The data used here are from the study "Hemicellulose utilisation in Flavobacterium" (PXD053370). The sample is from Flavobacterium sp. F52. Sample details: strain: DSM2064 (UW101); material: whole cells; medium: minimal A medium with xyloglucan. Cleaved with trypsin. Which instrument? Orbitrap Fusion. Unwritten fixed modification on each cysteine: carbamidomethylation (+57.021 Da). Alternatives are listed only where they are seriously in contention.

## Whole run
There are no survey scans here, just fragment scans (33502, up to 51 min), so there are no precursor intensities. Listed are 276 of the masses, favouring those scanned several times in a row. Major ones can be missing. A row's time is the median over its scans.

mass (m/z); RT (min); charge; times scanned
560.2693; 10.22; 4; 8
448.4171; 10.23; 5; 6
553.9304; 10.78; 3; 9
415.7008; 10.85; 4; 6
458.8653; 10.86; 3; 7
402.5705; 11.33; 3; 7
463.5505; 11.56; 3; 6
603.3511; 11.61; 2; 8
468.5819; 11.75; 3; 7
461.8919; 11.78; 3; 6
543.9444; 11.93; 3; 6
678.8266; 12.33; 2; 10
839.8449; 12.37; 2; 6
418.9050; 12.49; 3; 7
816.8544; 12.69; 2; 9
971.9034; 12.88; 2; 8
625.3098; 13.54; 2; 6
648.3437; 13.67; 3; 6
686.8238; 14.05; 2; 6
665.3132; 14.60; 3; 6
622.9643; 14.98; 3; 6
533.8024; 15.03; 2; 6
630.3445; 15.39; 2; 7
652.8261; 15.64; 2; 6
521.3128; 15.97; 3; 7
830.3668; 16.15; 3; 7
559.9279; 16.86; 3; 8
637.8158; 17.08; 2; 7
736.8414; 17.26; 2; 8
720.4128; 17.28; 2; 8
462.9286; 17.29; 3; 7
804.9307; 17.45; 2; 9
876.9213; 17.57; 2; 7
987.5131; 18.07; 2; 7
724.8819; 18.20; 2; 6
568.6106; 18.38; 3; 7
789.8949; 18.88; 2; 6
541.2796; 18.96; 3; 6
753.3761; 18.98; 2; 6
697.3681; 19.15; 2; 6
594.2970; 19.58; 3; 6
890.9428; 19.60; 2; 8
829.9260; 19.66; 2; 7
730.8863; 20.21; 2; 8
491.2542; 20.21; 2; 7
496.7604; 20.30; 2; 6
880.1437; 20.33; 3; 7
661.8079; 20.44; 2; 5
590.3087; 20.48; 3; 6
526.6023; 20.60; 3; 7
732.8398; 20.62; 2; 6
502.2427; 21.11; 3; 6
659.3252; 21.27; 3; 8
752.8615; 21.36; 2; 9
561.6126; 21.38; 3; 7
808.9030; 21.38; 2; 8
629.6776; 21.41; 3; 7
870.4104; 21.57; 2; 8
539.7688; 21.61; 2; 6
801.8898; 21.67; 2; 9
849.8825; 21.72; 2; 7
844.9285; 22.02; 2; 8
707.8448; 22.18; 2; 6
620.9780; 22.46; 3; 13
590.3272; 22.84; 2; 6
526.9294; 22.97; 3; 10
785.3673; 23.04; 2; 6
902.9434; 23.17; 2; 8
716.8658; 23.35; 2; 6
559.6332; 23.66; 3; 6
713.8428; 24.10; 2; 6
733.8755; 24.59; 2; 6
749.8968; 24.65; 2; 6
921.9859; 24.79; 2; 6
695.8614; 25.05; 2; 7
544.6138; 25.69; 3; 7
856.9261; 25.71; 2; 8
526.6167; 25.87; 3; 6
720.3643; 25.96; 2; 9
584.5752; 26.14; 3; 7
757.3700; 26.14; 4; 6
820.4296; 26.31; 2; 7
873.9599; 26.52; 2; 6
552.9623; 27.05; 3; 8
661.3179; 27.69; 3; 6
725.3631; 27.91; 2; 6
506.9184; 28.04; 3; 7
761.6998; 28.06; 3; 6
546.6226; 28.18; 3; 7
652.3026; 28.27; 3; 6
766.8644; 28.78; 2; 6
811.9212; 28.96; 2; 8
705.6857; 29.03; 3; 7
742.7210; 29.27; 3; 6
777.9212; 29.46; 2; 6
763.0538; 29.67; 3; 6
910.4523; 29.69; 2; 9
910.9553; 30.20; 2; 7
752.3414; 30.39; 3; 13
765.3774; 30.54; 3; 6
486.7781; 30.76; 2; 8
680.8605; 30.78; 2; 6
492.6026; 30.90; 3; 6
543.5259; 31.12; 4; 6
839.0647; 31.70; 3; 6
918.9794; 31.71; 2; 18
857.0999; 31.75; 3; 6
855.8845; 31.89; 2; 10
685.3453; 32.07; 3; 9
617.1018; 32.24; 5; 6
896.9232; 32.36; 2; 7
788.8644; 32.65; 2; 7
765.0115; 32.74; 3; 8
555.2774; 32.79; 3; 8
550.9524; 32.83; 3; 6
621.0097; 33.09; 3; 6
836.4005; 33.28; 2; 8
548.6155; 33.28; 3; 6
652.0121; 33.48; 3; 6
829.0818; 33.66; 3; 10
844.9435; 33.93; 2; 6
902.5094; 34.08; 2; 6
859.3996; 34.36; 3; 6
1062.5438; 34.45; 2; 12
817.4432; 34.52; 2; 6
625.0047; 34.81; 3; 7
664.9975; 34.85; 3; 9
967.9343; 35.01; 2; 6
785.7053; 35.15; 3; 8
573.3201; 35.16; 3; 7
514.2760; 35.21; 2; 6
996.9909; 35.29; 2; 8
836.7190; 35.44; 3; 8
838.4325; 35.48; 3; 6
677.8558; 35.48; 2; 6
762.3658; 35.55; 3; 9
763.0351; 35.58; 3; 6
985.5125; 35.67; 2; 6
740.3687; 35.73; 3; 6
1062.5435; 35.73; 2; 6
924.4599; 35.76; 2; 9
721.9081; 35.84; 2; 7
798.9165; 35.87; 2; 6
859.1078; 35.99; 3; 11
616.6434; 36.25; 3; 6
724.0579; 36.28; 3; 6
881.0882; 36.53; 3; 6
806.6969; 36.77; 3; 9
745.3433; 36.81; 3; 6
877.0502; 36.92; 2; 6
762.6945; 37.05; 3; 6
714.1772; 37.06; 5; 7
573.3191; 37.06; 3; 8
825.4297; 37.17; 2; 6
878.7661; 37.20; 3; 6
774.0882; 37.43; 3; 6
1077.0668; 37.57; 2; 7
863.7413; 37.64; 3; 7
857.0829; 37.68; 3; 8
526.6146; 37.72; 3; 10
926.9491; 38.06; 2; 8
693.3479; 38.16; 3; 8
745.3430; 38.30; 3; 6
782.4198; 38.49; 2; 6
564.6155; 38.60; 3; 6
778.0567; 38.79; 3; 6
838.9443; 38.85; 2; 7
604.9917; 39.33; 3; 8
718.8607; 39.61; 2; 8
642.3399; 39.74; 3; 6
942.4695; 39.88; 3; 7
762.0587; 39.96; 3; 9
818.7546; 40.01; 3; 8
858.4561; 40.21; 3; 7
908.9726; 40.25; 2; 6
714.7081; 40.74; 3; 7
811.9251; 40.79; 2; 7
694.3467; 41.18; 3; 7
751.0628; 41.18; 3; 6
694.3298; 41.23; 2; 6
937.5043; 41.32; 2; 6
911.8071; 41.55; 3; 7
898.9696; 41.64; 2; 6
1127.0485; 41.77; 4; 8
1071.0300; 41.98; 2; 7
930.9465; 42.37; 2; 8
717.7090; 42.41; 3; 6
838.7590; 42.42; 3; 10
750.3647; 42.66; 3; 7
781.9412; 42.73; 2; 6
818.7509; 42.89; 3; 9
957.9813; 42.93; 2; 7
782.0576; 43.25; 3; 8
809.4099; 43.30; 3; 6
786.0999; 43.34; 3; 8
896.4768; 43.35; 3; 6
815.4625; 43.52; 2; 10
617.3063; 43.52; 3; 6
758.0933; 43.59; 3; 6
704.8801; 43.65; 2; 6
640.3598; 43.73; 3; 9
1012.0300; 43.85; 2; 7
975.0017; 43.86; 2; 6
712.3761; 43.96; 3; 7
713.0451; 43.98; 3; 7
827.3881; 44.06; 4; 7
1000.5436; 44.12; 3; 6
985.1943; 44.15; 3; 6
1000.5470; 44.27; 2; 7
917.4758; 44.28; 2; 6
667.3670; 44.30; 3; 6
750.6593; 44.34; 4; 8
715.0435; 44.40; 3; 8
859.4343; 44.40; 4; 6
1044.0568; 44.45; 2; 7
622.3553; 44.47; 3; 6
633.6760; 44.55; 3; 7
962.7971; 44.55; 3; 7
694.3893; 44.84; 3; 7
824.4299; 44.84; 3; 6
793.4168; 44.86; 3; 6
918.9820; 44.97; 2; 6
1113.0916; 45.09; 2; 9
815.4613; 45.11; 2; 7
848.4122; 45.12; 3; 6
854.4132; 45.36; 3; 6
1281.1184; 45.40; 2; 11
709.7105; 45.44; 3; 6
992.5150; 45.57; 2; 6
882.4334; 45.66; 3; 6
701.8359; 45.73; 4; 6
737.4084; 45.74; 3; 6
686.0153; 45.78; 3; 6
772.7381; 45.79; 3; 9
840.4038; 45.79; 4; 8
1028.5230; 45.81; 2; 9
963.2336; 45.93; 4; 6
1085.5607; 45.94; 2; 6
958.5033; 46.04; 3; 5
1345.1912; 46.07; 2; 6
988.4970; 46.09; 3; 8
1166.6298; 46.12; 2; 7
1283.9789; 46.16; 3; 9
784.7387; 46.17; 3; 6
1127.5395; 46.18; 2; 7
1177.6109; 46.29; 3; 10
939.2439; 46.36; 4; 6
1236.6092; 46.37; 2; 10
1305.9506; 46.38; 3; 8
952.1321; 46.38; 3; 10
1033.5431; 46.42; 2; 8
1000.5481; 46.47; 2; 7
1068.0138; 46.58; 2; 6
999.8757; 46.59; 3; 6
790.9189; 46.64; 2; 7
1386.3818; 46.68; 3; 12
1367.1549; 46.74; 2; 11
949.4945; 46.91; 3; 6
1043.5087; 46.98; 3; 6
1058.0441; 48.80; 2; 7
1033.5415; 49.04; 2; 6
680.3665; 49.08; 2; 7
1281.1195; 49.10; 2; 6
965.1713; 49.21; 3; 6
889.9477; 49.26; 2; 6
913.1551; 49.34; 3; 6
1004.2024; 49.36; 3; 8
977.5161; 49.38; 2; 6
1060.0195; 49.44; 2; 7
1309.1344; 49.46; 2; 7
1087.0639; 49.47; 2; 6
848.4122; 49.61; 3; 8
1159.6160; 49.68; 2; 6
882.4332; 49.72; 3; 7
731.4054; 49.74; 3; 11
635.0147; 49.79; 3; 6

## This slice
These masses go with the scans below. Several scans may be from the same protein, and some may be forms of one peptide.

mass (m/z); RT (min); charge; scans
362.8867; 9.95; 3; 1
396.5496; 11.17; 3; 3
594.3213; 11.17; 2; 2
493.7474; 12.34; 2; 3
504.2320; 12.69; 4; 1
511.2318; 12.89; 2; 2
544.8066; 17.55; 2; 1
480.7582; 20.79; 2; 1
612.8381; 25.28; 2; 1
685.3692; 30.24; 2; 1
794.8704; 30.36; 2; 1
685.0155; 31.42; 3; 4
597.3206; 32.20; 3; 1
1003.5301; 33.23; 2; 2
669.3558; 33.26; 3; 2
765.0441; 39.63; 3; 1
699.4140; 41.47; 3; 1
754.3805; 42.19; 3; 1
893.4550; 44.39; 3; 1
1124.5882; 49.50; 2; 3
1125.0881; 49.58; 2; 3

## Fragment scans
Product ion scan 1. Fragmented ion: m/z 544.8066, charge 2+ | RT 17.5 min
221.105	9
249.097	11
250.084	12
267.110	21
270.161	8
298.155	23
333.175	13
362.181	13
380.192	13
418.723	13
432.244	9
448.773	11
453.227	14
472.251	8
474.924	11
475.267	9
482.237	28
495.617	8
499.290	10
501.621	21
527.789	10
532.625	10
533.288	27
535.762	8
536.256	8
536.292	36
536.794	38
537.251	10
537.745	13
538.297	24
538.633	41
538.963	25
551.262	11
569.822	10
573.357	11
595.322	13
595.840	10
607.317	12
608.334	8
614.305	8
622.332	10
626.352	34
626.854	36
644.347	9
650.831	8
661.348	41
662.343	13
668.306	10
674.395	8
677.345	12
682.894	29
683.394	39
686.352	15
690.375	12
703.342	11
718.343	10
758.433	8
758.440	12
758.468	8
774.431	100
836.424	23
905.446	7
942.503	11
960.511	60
Shortlist:
1. KWLQTVGEK [high, 99%]
Source protein: Trigger factor domain-containing protein (NU08_4055, A0A444VU77, Flavobacterium anhuiense)
Annotated peaks: 333.175 (y_3 +GEK), 432.244 (y_4 +V), 533.288 (y_5 +T), 661.348 (y_6 +Q), 774.431 (y_7 +L), 960.511 (y_8 +W), 942.503 (b_8), 298.155 (b_2-NH3), 536.292 (precursor-NH3++), 536.794 (precursor-NH3++ isotope)

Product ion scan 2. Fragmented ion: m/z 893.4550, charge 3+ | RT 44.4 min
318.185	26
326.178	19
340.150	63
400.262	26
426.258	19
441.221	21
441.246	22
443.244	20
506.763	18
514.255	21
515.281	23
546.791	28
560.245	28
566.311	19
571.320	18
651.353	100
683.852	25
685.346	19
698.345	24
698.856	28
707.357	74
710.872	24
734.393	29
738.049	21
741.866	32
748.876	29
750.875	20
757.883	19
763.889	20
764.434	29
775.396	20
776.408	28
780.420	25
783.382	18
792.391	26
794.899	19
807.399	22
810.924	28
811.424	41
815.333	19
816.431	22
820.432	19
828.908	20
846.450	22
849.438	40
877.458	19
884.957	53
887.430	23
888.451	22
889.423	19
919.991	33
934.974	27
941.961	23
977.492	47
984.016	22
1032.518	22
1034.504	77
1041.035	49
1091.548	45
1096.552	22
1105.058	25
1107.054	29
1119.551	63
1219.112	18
Shortlist:
1. AIANAGIDAETLDYIIFAHNFGDVK [low, 60%]
Annotated peaks: 887.430 (y_8), 1034.504 (y_9 +F), 1119.551 (y_20++), 441.246 (b_5)

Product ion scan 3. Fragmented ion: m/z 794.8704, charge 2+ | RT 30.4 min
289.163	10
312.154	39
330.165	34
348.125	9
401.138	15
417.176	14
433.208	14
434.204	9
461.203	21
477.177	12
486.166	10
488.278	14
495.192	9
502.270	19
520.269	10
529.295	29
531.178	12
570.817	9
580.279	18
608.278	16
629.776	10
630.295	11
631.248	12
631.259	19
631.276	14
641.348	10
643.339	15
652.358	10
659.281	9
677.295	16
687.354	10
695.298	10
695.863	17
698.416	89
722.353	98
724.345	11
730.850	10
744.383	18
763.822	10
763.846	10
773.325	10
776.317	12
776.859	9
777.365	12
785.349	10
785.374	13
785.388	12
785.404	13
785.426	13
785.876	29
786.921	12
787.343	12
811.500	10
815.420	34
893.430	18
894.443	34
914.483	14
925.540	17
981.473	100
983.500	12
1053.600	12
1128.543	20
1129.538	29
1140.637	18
Shortlist:
1. LSEMFSTAGYNVNR [high, 99%]
Annotated peaks: 289.163 (y_2 +NR), 502.270 (y_4 +NV), 722.353 (y_6 +GY), 894.443 (y_8 +TA), 981.473 (y_9 +S), 1128.543 (y_10 +F), 630.295 (y_11++ +M), 330.165 (b_3 +LSE), 461.203 (b_4 +M), 608.278 (b_5 +F), 695.298 (b_6 +S), 312.154 (b_3-H2O), 677.295 (b_6-H2O), 433.208 (a_4), 580.279 (a_5), 785.876 (precursor-H2O++), 434.204 (GYNV internal), 495.192 (SEMF internal)

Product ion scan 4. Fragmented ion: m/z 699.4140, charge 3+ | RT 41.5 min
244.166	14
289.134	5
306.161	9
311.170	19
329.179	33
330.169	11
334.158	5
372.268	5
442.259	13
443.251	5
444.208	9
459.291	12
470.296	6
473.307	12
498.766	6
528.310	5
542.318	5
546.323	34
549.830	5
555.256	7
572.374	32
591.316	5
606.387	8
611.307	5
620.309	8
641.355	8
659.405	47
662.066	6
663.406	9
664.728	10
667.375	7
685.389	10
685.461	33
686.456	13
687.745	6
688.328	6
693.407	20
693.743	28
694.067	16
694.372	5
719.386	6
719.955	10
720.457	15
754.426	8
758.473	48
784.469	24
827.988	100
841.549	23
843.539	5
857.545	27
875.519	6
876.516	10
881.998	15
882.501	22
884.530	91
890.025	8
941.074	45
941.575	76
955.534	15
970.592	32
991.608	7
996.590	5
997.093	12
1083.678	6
Shortlist:
1. NTLISELNKIEGVIVTKPK [high, 99%]
Annotated peaks: 244.166 (y_2 +PK), 473.307 (y_4 +TK), 572.374 (y_5 +V), 685.461 (y_6 +I), 841.549 (y_8 +GV), 970.592 (y_9 +E), 1083.678 (y_10 +I), 606.387 (y_11++ +K), 663.406 (y_12++ +N), 719.955 (y_13++ +L), 784.469 (y_14++ +E), 827.988 (y_15++ +S), 884.530 (y_16++ +I), 941.074 (y_17++ +L), 991.608 (y_18++ +T), 329.179 (b_3 +NTL), 442.259 (b_4 +I), 875.519 (y_16-H2O++), 311.170 (b_3-H2O), 498.766 (b_9-NH3++), 754.426 (b_14-NH3++), 693.407 (precursor-H2O+++), 693.743 (precursor-NH3+++), 443.251 (LISE internal), 444.208 (SELN internal), 720.457 (y_13++ isotope), 941.575 (y_17++ isotope)
Apparently also in the isolation window: WFSDLKDFSLVVISPSKK, charge 3, m/z 699.38; its peaks: 459.291 (y_4), 546.323 (y_5), 659.405 (y_6), 758.473 (y_7), 857.545 (y_8)

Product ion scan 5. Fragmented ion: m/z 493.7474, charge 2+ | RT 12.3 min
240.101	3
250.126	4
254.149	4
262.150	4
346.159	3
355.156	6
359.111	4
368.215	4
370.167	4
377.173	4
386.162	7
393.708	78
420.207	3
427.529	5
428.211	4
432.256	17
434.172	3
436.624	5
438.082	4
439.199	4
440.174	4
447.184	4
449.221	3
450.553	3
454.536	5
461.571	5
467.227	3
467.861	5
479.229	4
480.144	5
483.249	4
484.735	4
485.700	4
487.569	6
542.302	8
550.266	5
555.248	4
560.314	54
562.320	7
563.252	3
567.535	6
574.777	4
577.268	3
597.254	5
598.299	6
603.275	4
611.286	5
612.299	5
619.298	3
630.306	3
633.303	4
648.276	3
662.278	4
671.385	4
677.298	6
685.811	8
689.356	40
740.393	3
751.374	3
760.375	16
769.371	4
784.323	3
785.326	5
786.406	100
Shortlist:
1. AEPEQGISR [high, 99%]
Annotated peaks: 262.150 (y_2 +SR), 432.256 (y_4 +GI), 560.314 (y_5 +Q), 689.356 (y_6 +E), 786.406 (y_7 +P), 393.708 (y_7++), 542.302 (y_5-H2O), 449.221 (y_8-H2O++), 428.211 (EQGI internal), 612.299 (PEQGIS internal)

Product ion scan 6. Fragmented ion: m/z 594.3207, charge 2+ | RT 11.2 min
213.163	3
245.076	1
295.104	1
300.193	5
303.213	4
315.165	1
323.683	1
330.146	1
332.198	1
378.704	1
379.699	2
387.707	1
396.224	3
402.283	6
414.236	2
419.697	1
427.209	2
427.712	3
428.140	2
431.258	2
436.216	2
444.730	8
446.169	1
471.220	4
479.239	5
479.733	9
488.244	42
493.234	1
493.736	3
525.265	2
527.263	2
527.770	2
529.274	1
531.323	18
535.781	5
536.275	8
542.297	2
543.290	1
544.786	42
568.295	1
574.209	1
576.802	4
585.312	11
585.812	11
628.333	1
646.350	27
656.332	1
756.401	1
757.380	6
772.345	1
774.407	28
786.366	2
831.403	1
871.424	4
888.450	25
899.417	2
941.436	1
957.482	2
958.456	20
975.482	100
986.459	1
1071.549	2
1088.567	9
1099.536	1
Shortlist:
1. VLSNQDEVKR [high, 99%]
Source protein: Trigger factor domain-containing protein (NU08_4055, A0A444VU77, Flavobacterium anhuiense)
Annotated peaks: 303.213 (y_2 +KR), 402.283 (y_3 +V), 531.323 (y_4 +E), 646.350 (y_5 +D), 323.683 (y_5++), 774.407 (y_6 +Q), 387.707 (y_6++), 888.450 (y_7 +N), 444.730 (y_7++), 975.482 (y_8 +S), 488.244 (y_8++), 1088.567 (y_9 +L), 544.786 (y_9++), 213.163 (b_2 +VL), 300.193 (b_3 +S), 414.236 (b_4 +N), 542.297 (b_5 +Q), 786.366 (b_7 +DE), 628.333 (y_5-H2O), 315.165 (y_5-NH3++), 756.401 (y_6-H2O), 757.380 (y_6-NH3), 378.704 (y_6-H2O++), 871.424 (y_7-NH3), 436.216 (y_7-NH3++), 957.482 (y_8-H2O), 958.456 (y_8-NH3), 479.239 (y_8-H2O++), 479.733 (y_8-NH3++), 1071.549 (y_9-NH3), 535.781 (y_9-H2O++), 536.275 (y_9-NH3++), 396.224 (b_4-H2O), 525.265 (b_5-NH3), 585.312 (precursor-H2O++), 585.812 (precursor-NH3++), 245.076 (DE internal)

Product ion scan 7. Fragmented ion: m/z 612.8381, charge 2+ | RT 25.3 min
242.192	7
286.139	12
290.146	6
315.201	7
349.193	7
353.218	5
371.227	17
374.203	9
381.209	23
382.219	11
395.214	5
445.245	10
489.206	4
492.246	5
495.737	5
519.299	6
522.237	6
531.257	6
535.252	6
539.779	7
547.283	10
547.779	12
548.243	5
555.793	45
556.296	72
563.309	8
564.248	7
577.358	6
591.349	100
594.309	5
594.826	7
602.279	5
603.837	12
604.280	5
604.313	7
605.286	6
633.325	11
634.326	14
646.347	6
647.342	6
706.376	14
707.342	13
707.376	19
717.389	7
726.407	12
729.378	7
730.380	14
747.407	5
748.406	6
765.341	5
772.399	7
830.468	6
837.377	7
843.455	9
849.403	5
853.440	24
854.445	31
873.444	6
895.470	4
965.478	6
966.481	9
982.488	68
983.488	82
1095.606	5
Shortlist: no reliable match
A peptide near this m/z would explain some peaks: LKEFDPIYAK, charge 2, m/z 612.34; its peaks: 371.227 (b_3), 591.349 (y_5), 633.325 (b_5), 706.376 (y_6), 730.380 (b_6), 853.440 (y_7), 982.488 (y_8)

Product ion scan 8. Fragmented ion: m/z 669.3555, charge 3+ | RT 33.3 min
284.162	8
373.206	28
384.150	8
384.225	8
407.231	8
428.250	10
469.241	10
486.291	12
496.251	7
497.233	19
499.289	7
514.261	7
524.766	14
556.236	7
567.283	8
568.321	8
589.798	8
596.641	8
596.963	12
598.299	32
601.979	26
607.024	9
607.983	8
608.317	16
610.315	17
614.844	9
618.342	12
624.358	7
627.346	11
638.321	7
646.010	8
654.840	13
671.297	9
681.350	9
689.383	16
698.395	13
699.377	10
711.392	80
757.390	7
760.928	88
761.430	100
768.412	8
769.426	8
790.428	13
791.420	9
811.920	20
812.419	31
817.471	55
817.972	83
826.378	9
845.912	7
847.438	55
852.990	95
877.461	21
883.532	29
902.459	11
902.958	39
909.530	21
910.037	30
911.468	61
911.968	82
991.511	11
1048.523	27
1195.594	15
Shortlist:
1. AIQASNILFGNSTADDLKK [high, 99%]
Annotated peaks: 618.342 (y_5), 689.383 (y_6 +A), 790.428 (y_7 +T), 877.461 (y_8 +S), 991.511 (y_9 +N), 496.251 (y_9++), 1048.523 (y_10 +G), 524.766 (y_10++), 1195.594 (y_11 +F), 598.299 (y_11++), 654.840 (y_12++ +L), 711.392 (y_13++ +I), 768.412 (y_14++ +N), 811.920 (y_15++ +S), 847.438 (y_16++ +A), 911.468 (y_17++ +Q), 607.983 (y_17+++), 384.225 (b_4), 486.291 (y_4-NH3), 902.459 (y_17-H2O++), 902.958 (y_17-NH3++), 567.283 (b_6-H2O), 681.350 (b_7-NH3), 428.250 (SNIL internal), 608.317 (y_17+++ isotope), 812.419 (y_15++ isotope), 911.968 (y_17++ isotope)

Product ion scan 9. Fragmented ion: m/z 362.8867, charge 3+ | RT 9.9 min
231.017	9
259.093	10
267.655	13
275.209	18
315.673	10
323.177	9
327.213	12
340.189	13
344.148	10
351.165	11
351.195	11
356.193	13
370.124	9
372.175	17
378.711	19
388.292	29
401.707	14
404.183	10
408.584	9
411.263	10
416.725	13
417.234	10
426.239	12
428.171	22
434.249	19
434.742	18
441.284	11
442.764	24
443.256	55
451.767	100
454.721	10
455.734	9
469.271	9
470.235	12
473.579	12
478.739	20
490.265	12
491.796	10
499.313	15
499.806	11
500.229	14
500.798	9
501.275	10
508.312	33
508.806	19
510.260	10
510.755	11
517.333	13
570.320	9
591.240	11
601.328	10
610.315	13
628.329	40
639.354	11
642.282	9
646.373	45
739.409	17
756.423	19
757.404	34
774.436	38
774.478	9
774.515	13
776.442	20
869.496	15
Shortlist:
1. AIKQEEIKK [high, 99%]
Source protein: Trigger factor domain-containing protein (NU08_4055, A0A444VU77, Flavobacterium anhuiense)
Annotated peaks: 275.209 (y_2 +KK), 388.292 (y_3 +I), 517.333 (y_4 +E), 646.373 (y_5 +E), 774.436 (y_6 +Q), 451.767 (y_7++ +K), 508.312 (y_8++ +I), 441.284 (b_4), 570.320 (b_5 +E), 756.423 (y_6-H2O), 757.404 (y_6-NH3), 378.711 (y_6-H2O++), 442.764 (y_7-H2O++), 443.256 (y_7-NH3++), 499.313 (y_8-H2O++), 499.806 (y_8-NH3++), 259.093 (EE internal), 372.175 (EEI internal)

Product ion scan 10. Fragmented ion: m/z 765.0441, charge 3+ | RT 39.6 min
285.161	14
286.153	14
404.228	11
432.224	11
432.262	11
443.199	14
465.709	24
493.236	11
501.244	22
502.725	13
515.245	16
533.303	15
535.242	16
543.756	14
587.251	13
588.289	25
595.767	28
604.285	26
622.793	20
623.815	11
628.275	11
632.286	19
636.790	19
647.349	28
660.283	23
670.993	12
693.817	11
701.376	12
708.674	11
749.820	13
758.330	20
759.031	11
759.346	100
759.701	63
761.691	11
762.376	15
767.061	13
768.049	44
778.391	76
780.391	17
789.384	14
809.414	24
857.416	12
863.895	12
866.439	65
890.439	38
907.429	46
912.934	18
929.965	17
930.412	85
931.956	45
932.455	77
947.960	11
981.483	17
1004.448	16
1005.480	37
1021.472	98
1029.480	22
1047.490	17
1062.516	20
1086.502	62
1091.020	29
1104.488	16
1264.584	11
Shortlist:
1. VAIDAVNETIVM(ox)NVVHM(ox)DYK [low, 60%]
Source protein: Trigger factor domain-containing protein (NU08_4055, A0A444VU77, Flavobacterium anhuiense), if the peptide is right
Annotated peaks: 907.429 (y_7), 1021.472 (y_8 +N), 947.960 (y_16++), 1005.480 (y_17++ +D), 1004.448 (y_8-NH3), 502.725 (y_8-NH3++), 759.031 (precursor-H2O+++)
Apparently also in the isolation window: YIDHMVGNVGWNEMNTWVK, charge 3, m/z 765.02; its peaks: 432.262 (y_3), 647.349 (y_5), 660.283 (b_5), 759.346 (b_6), 778.391 (y_6), 930.412 (b_8), 1029.480 (b_9), 1086.502 (b_10), 1264.584 (y_10)

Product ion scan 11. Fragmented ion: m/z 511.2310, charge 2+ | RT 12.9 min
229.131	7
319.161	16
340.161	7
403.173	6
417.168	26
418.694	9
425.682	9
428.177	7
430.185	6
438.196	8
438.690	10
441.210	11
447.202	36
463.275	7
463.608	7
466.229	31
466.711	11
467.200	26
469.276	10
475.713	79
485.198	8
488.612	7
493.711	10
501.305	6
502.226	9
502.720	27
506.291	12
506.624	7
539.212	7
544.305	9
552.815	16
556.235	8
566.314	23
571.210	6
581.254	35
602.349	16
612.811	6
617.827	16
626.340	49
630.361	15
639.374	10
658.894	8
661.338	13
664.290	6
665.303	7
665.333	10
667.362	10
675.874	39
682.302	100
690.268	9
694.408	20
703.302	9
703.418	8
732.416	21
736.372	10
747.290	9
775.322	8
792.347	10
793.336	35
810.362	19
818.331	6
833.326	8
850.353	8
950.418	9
Shortlist: none found

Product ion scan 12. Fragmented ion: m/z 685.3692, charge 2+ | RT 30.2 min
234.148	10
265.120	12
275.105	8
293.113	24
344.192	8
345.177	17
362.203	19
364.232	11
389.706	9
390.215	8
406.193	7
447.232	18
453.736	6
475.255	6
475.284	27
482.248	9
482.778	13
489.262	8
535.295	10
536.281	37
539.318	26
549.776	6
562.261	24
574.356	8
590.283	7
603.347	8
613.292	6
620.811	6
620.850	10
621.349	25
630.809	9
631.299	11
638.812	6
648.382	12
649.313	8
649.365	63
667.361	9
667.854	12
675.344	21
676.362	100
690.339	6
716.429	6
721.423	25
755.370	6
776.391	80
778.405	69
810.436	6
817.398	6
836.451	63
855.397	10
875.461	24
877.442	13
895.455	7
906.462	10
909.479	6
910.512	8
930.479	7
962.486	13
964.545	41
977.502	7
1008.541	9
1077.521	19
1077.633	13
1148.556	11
Shortlist:
1. EYLKDFVLQSK [high, 99%]
Annotated peaks: 234.148 (y_2 +SK), 362.203 (y_3 +Q), 475.284 (y_4 +L), 574.356 (y_5 +V), 721.423 (y_6 +F), 836.451 (y_7 +D), 964.545 (y_8 +K), 482.778 (y_8++), 1077.633 (y_9 +L), 539.318 (y_9++), 620.850 (y_10++ +Y), 293.113 (b_2 +EY), 406.193 (b_3 +L), 649.313 (b_5 +KD), 895.455 (b_7 +FV), 1008.541 (b_8 +L), 344.192 (y_3-H2O), 345.177 (y_3-NH3), 275.105 (b_2-H2O), 877.442 (b_7-H2O), 265.120 (a_2), 676.362 (precursor-H2O++), 475.255 (DFVL internal)

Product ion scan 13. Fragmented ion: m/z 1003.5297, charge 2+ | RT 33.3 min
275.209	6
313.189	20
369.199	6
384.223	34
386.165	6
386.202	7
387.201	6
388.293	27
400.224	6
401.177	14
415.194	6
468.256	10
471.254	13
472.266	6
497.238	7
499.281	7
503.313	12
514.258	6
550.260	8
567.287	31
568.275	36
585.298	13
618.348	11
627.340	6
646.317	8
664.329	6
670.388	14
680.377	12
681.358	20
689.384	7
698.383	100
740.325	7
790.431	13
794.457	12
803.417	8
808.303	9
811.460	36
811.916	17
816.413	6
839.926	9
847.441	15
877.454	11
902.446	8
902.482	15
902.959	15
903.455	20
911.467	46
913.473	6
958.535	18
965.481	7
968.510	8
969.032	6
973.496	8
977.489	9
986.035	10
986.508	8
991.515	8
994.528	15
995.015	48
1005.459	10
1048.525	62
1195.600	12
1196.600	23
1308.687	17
The same neutral mass as scan 8, in a different charge state and at about the same time. Shared peaks include scan 8's y_7, y_8, y_9, y_10, y_11, y_15++, y_16++ and y_17++.
Shortlist:
1. AIQASNILFGNSTADDLKK [high, 99%]
Annotated peaks: 275.209 (y_2 +KK), 388.293 (y_3 +L), 503.313 (y_4 +D), 618.348 (y_5 +D), 689.384 (y_6 +A), 790.431 (y_7 +T), 877.454 (y_8 +S), 991.515 (y_9 +N), 1048.525 (y_10 +G), 1195.600 (y_11 +F), 1308.687 (y_12 +L), 811.916 (y_15++ +SNI), 847.441 (y_16++ +A), 911.467 (y_17++ +Q), 313.189 (b_3 +AIQ), 384.223 (b_4 +A), 471.254 (b_5 +S), 585.298 (b_6 +N), 698.383 (b_7 +I), 811.460 (b_8 +L), 958.535 (b_9 +F), 973.496 (y_9-H2O), 803.417 (y_15-NH3++), 902.482 (y_17-H2O++), 902.959 (y_17-NH3++), 567.287 (b_6-H2O), 568.275 (b_6-NH3), 680.377 (b_7-H2O), 681.358 (b_7-NH3), 670.388 (a_7), 994.528 (precursor-H2O++), 995.015 (precursor-NH3++), 386.202 (ASNI internal), 401.177 (QASN internal), 903.455 (y_17-NH3++ isotope)

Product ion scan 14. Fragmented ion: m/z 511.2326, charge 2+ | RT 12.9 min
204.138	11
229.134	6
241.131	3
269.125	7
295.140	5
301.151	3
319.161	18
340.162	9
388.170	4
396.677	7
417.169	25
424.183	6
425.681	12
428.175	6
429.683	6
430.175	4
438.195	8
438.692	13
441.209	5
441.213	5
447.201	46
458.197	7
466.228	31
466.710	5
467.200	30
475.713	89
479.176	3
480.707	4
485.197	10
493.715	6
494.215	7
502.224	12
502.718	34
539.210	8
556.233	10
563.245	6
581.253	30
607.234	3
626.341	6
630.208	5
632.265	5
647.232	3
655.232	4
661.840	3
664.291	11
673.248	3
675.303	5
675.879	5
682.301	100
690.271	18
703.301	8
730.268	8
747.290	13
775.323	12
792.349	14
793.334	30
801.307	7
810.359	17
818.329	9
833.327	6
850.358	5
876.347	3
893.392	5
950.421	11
Shortlist: no reliable match

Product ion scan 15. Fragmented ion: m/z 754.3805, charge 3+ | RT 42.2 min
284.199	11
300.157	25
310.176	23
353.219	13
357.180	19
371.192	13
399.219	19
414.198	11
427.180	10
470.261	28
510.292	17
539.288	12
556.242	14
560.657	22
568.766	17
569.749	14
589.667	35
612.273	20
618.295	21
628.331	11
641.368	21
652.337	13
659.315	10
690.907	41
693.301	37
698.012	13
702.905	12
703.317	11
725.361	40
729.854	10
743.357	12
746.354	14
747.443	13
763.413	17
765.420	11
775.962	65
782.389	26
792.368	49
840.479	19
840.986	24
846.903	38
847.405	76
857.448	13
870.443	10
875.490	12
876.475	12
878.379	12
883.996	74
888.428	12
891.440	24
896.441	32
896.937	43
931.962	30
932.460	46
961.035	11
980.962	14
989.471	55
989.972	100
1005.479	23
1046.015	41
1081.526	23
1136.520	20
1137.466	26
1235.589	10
Shortlist:
1. VAIDAVNETIVMNVVHMDYK [high, 99%]
Source protein: Trigger factor domain-containing protein (NU08_4055, A0A444VU77, Flavobacterium anhuiense)
Annotated peaks: 310.176 (y_2 +YK), 556.242 (y_4 +MD), 693.301 (y_5 +H), 792.368 (y_6 +V), 891.440 (y_7 +V), 1005.479 (y_8 +N), 1136.520 (y_9 +M), 568.766 (y_9++), 1235.589 (y_10 +V), 618.295 (y_10++), 725.361 (y_12++ +TI), 846.903 (y_14++ +NE), 896.441 (y_15++ +V), 931.962 (y_16++ +A), 989.471 (y_17++ +D), 1046.015 (y_18++ +I), 1081.526 (y_19++ +A), 284.199 (b_3 +VAI), 399.219 (b_4 +D), 470.261 (b_5 +A), 980.962 (y_17-NH3++), 300.157 (AID internal), 371.192 (AIDA internal), 414.198 (AVNE internal), 847.405 (y_14++ isotope), 896.937 (y_15++ isotope), 932.460 (y_16++ isotope), 989.972 (y_17++ isotope)

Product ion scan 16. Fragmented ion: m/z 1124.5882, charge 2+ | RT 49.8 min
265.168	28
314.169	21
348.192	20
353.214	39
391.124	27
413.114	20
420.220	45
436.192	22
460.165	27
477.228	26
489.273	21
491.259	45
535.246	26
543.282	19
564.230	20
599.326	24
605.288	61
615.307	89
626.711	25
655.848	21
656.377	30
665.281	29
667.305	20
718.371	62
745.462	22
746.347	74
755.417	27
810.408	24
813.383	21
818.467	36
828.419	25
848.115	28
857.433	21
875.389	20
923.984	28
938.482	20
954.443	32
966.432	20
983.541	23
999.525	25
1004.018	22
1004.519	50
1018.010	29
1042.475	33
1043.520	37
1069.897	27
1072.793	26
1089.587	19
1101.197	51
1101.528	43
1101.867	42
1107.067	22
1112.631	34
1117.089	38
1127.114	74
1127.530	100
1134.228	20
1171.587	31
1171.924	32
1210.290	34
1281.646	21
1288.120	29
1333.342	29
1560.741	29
Shortlist:
1. EIYAQLIDDVNGVTILAASSR [low, 45%]
2. EIYAQLIDDVNGVTLLAASSR [very low, 20%]
3. EIYAQIIDDVNGVTILAASSR [very low, 20%]
Source protein: Large ribosomal subunit protein uL18 (rplR, A0A1G5J855, Flavobacterium anhuiense)
Annotated peaks, taking the likeliest candidate: 420.220 (y_4), 491.259 (y_5 +A), 818.467 (y_8 +TIL), 477.228 (b_4), 605.288 (b_5 +Q), 718.371 (b_6 +L)

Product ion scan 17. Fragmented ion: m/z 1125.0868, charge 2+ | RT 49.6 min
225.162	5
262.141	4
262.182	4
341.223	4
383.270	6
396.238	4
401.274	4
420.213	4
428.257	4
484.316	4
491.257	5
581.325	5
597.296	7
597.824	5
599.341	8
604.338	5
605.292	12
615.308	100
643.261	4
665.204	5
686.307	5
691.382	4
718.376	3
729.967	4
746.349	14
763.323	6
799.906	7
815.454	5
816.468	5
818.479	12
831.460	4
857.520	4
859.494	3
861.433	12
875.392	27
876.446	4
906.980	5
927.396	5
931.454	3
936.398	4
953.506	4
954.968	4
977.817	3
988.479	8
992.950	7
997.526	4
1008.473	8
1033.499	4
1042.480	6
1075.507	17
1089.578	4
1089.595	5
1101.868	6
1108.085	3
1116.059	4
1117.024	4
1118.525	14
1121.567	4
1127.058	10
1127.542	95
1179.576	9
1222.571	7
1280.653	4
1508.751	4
Shortlist:
1. EIYAQLIDDVN(deam)GVTLLAASSR [very low, 20%]
2. EIYAQIIDDVN(deam)GVTILAASSR [very low, 20%]
3. EIYAQLIDDVN(deam)GVTILAASSR [very low, 20%]
Source protein: Large ribosomal subunit protein uL18 (rplR, A0A1G5J855, Flavobacterium anhuiense), if the peptide is right
Annotated peaks, taking the likeliest candidate: 420.213 (y_4), 491.257 (y_5 +A), 604.338 (y_6 +L), 818.479 (y_8 +TL), 1089.595 (y_11 +N(deam)GV), 605.292 (b_5), 718.376 (b_6 +L), 831.460 (b_7 +I), 1116.059 (precursor-H2O++)

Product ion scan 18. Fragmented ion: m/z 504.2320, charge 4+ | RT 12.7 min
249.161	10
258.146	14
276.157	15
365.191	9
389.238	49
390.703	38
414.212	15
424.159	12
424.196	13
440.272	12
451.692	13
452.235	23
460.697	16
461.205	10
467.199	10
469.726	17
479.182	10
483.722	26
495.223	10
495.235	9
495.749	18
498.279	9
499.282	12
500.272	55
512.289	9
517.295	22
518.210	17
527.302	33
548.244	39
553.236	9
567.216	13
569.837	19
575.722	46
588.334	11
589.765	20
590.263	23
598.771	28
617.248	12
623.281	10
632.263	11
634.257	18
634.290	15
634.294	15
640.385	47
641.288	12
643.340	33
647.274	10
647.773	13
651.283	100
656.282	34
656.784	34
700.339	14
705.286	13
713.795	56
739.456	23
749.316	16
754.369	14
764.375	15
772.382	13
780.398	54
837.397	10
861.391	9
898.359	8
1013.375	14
Shortlist:
1. YLHSQAHEETDDAQIEK [high, 99%]
Annotated peaks: 276.157 (y_2 +EK), 389.238 (y_3 +I), 517.295 (y_4 +Q), 588.334 (y_5 +A), 414.212 (b_3 +YLH), 700.339 (b_6 +SQA), 837.397 (b_7 +H), 483.722 (b_8++ +E), 548.244 (b_9++ +E), 598.771 (b_10++ +T), 656.282 (b_11++ +D), 713.795 (b_12++ +D), 749.316 (b_13++ +A), 258.146 (y_2-H2O), 499.282 (y_4-H2O), 500.272 (y_4-NH3), 589.765 (b_10-H2O++), 647.274 (b_11-H2O++), 647.773 (b_11-NH3++), 705.286 (b_12-NH3++), 249.161 (a_2), 424.196 (HSQA internal), 590.263 (b_10-H2O++ isotope), 656.784 (b_11++ isotope)
Apparently also in the isolation window: NLHDGNPIK, charge 2, m/z 504.26; its peaks: 365.191 (b_3), 643.340 (y_6), 651.283 (b_6), 780.398 (y_7)

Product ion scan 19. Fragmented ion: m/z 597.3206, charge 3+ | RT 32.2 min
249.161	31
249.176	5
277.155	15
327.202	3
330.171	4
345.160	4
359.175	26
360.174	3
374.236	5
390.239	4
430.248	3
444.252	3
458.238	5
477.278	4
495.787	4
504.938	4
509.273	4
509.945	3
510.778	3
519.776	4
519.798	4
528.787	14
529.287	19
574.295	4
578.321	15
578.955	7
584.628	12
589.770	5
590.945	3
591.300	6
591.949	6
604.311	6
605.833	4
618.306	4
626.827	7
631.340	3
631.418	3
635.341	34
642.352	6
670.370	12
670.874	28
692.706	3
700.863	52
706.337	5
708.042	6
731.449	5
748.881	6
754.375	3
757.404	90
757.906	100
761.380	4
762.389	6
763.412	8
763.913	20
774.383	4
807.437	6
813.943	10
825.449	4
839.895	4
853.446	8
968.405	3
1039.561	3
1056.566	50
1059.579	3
Shortlist:
1. YILMNVPNDKIDAVGK [fairly high, 90%]
Annotated peaks: 374.236 (y_4), 1056.566 (y_10), 528.787 (y_10++), 578.321 (y_11++ +V), 635.341 (y_12++ +N), 700.863 (y_13++ +M), 757.404 (y_14++ +L), 813.943 (y_15++ +I), 277.155 (b_2 +YI), 390.239 (b_3 +L), 519.776 (y_10-H2O++), 626.827 (y_12-NH3++), 249.161 (a_2), 345.160 (MNV internal), 359.175 (LMN internal), 757.906 (y_14++ isotope)

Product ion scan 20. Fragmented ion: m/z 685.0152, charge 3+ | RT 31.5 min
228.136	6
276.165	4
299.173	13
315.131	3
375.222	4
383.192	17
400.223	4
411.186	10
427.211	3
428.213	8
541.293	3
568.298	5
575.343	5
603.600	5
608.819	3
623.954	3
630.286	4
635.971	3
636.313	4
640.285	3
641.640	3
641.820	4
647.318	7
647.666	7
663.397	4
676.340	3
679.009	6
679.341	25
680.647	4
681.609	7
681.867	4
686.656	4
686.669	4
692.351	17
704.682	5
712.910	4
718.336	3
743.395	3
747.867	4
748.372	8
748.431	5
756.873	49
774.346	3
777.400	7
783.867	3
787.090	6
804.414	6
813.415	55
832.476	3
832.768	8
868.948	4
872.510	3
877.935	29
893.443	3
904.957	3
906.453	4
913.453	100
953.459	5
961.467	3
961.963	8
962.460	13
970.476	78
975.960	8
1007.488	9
Shortlist:
1. INAEIETFKTESDSLVEK [high, 99%]
Annotated peaks: 375.222 (y_3 +VEK), 575.343 (y_5 +SL), 777.400 (y_7 +SD), 1007.488 (y_9 +TE), 568.298 (y_10++ +K), 641.820 (y_11++ +F), 692.351 (y_12++ +T), 756.873 (y_13++ +E), 813.415 (y_14++ +I), 877.935 (y_15++ +E), 913.453 (y_16++ +A), 970.476 (y_17++ +N), 647.318 (y_17+++), 228.136 (b_2 +IN), 299.173 (b_3 +A), 428.213 (b_4 +E), 541.293 (b_5 +I), 747.867 (y_13-H2O++), 804.414 (y_14-H2O++), 961.467 (y_17-H2O++), 961.963 (y_17-NH3++), 411.186 (b_4-NH3), 679.009 (precursor-H2O+++), 679.341 (precursor-NH3+++), 315.131 (NAE internal), 962.460 (y_17-NH3++ isotope)

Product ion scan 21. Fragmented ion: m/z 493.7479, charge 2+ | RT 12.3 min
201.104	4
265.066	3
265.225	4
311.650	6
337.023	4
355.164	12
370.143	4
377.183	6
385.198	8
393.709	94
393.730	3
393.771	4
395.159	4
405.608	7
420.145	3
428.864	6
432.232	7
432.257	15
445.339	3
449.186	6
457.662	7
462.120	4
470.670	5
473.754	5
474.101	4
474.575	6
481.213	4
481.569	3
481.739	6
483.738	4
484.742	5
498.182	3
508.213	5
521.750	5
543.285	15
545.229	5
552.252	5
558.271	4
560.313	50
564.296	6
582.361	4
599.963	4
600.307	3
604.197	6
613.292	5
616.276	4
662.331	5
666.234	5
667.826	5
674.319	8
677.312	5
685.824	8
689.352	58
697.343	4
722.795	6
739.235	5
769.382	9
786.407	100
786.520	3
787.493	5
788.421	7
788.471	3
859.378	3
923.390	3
Same precursor as scan 5 and at about the same time. The peaks in common include that scan's y_4, y_5, y_6, y_7 and y_7++.
Shortlist:
1. AEPEQGISR [high, 99%]
Annotated peaks: 432.257 (y_4), 560.313 (y_5 +Q), 689.352 (y_6 +E), 786.407 (y_7 +P), 393.709 (y_7++), 543.285 (y_5-NH3), 769.382 (y_7-NH3), 385.198 (y_7-NH3++), 484.742 (precursor-H2O++)

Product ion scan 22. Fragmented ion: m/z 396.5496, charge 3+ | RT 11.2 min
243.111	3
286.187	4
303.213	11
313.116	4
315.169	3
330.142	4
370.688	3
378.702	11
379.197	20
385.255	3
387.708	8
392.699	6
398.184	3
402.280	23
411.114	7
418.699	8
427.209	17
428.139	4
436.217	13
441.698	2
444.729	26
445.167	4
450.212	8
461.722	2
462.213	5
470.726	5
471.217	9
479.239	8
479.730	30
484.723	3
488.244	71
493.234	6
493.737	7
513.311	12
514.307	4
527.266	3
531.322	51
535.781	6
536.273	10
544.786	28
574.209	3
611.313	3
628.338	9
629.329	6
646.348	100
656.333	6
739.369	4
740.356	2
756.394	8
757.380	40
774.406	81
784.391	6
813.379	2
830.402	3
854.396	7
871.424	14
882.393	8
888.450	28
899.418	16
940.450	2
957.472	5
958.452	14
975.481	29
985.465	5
Same neutral mass as scan 6, in a different charge state and at about the same time. Recurring here: scan 6's y_5, y_6, y_6++, y_7, y_7++, y_8, y_8++ and y_9++.
Shortlist:
1. VLSNQDEVKR [high, 99%]
Source protein: Trigger factor domain-containing protein (NU08_4055, A0A444VU77, Flavobacterium anhuiense)
Annotated peaks: 303.213 (y_2 +KR), 402.280 (y_3 +V), 531.322 (y_4 +E), 646.348 (y_5 +D), 774.406 (y_6 +Q), 387.708 (y_6++), 888.450 (y_7 +N), 444.729 (y_7++), 975.481 (y_8 +S), 488.244 (y_8++), 544.786 (y_9++ +L), 286.187 (y_2-NH3), 385.255 (y_3-NH3), 513.311 (y_4-H2O), 628.338 (y_5-H2O), 315.169 (y_5-NH3++), 756.394 (y_6-H2O), 757.380 (y_6-NH3), 378.702 (y_6-H2O++), 379.197 (y_6-NH3++), 871.424 (y_7-NH3), 436.217 (y_7-NH3++), 957.472 (y_8-H2O), 958.452 (y_8-NH3), 479.239 (y_8-H2O++), 479.730 (y_8-NH3++), 535.781 (y_9-H2O++), 536.273 (y_9-NH3++), 330.142 (SNQ internal), 445.167 (SNQD internal)

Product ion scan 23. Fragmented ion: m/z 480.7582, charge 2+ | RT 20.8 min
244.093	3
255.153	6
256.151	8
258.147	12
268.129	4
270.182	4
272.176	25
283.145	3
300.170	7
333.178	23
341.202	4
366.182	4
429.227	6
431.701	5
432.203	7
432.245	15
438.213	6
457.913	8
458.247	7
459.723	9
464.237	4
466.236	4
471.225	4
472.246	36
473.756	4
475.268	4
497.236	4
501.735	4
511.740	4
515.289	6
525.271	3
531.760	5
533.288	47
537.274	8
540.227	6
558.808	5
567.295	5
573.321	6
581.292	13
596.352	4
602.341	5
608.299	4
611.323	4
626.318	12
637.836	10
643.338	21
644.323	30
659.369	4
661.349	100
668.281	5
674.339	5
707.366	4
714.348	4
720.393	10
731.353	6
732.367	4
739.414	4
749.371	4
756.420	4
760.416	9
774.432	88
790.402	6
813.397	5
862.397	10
Compared with scan 1, this peptide measures about 128.10 Da lighter. The peaks in common include scan 1's y_3, y_4, y_5, y_6 and y_7.
Shortlist:
1. WLQTVGEK [high, 99%]
Source protein: Trigger factor domain-containing protein (NU08_4055, A0A444VU77, Flavobacterium anhuiense)
Annotated peaks: 333.178 (y_3 +GEK), 432.245 (y_4 +V), 533.288 (y_5 +T), 661.349 (y_6 +Q), 774.432 (y_7 +L), 300.170 (b_2 +WL), 258.147 (y_2-H2O), 643.338 (y_6-H2O), 644.323 (y_6-NH3), 756.420 (y_7-H2O), 611.323 (b_5-NH3), 272.176 (a_2), 472.246 (precursor-NH3++)

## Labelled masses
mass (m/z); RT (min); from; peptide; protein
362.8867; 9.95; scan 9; AIKQEEIKK; Trigger factor domain-containing protein (A0A444VU77)
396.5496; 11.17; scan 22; VLSNQDEVKR; Trigger factor domain-containing protein (A0A444VU77)
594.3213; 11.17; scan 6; VLSNQDEVKR; Trigger factor domain-containing protein (A0A444VU77)
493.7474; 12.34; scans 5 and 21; AEPEQGISR; -
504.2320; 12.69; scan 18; YLHSQAHEETDDAQIEK; -
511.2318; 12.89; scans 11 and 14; unlabelled; -
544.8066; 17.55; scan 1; KWLQTVGEK; Trigger factor domain-containing protein (A0A444VU77)
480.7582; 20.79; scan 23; WLQTVGEK; Trigger factor domain-containing protein (A0A444VU77)
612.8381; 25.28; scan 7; unlabelled; -
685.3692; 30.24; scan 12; EYLKDFVLQSK; -
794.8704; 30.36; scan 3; LSEMFSTAGYNVNR; -
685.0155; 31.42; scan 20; INAEIETFKTESDSLVEK; -
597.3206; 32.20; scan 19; YILMNVPNDKIDAVGK; -
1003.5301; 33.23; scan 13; AIQASNILFGNSTADDLKK; -
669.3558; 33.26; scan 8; AIQASNILFGNSTADDLKK; -
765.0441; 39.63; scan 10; VAIDAVNETIVM(ox)NVVHM(ox)DYK (uncertain); Trigger factor domain-containing protein (A0A444VU77), if the peptide is right
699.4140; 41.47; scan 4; NTLISELNKIEGVIVTKPK; -
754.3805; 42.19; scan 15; VAIDAVNETIVMNVVHMDYK; Trigger factor domain-containing protein (A0A444VU77)
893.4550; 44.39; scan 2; AIANAGIDAETLDYIIFAHNFGDVK (uncertain); -
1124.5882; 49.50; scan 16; EIYAQLIDDVNGVTILAASSR (I or L uncertain); rplR
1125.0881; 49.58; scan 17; EIYAQLIDDVN(deam)GVTLLAASSR (only a guess); rplR, if the peptide is right

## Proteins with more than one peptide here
- Scans 1, 6, 9, 15, 22 and 23: 5 peptides of Trigger factor domain-containing protein (NU08_4055, A0A444VU77, Flavobacterium anhuiense). These scans cover residues 6-25, 61-69, 314-322 and 394-403 of its 440 residues. Scan 10 may belong here too.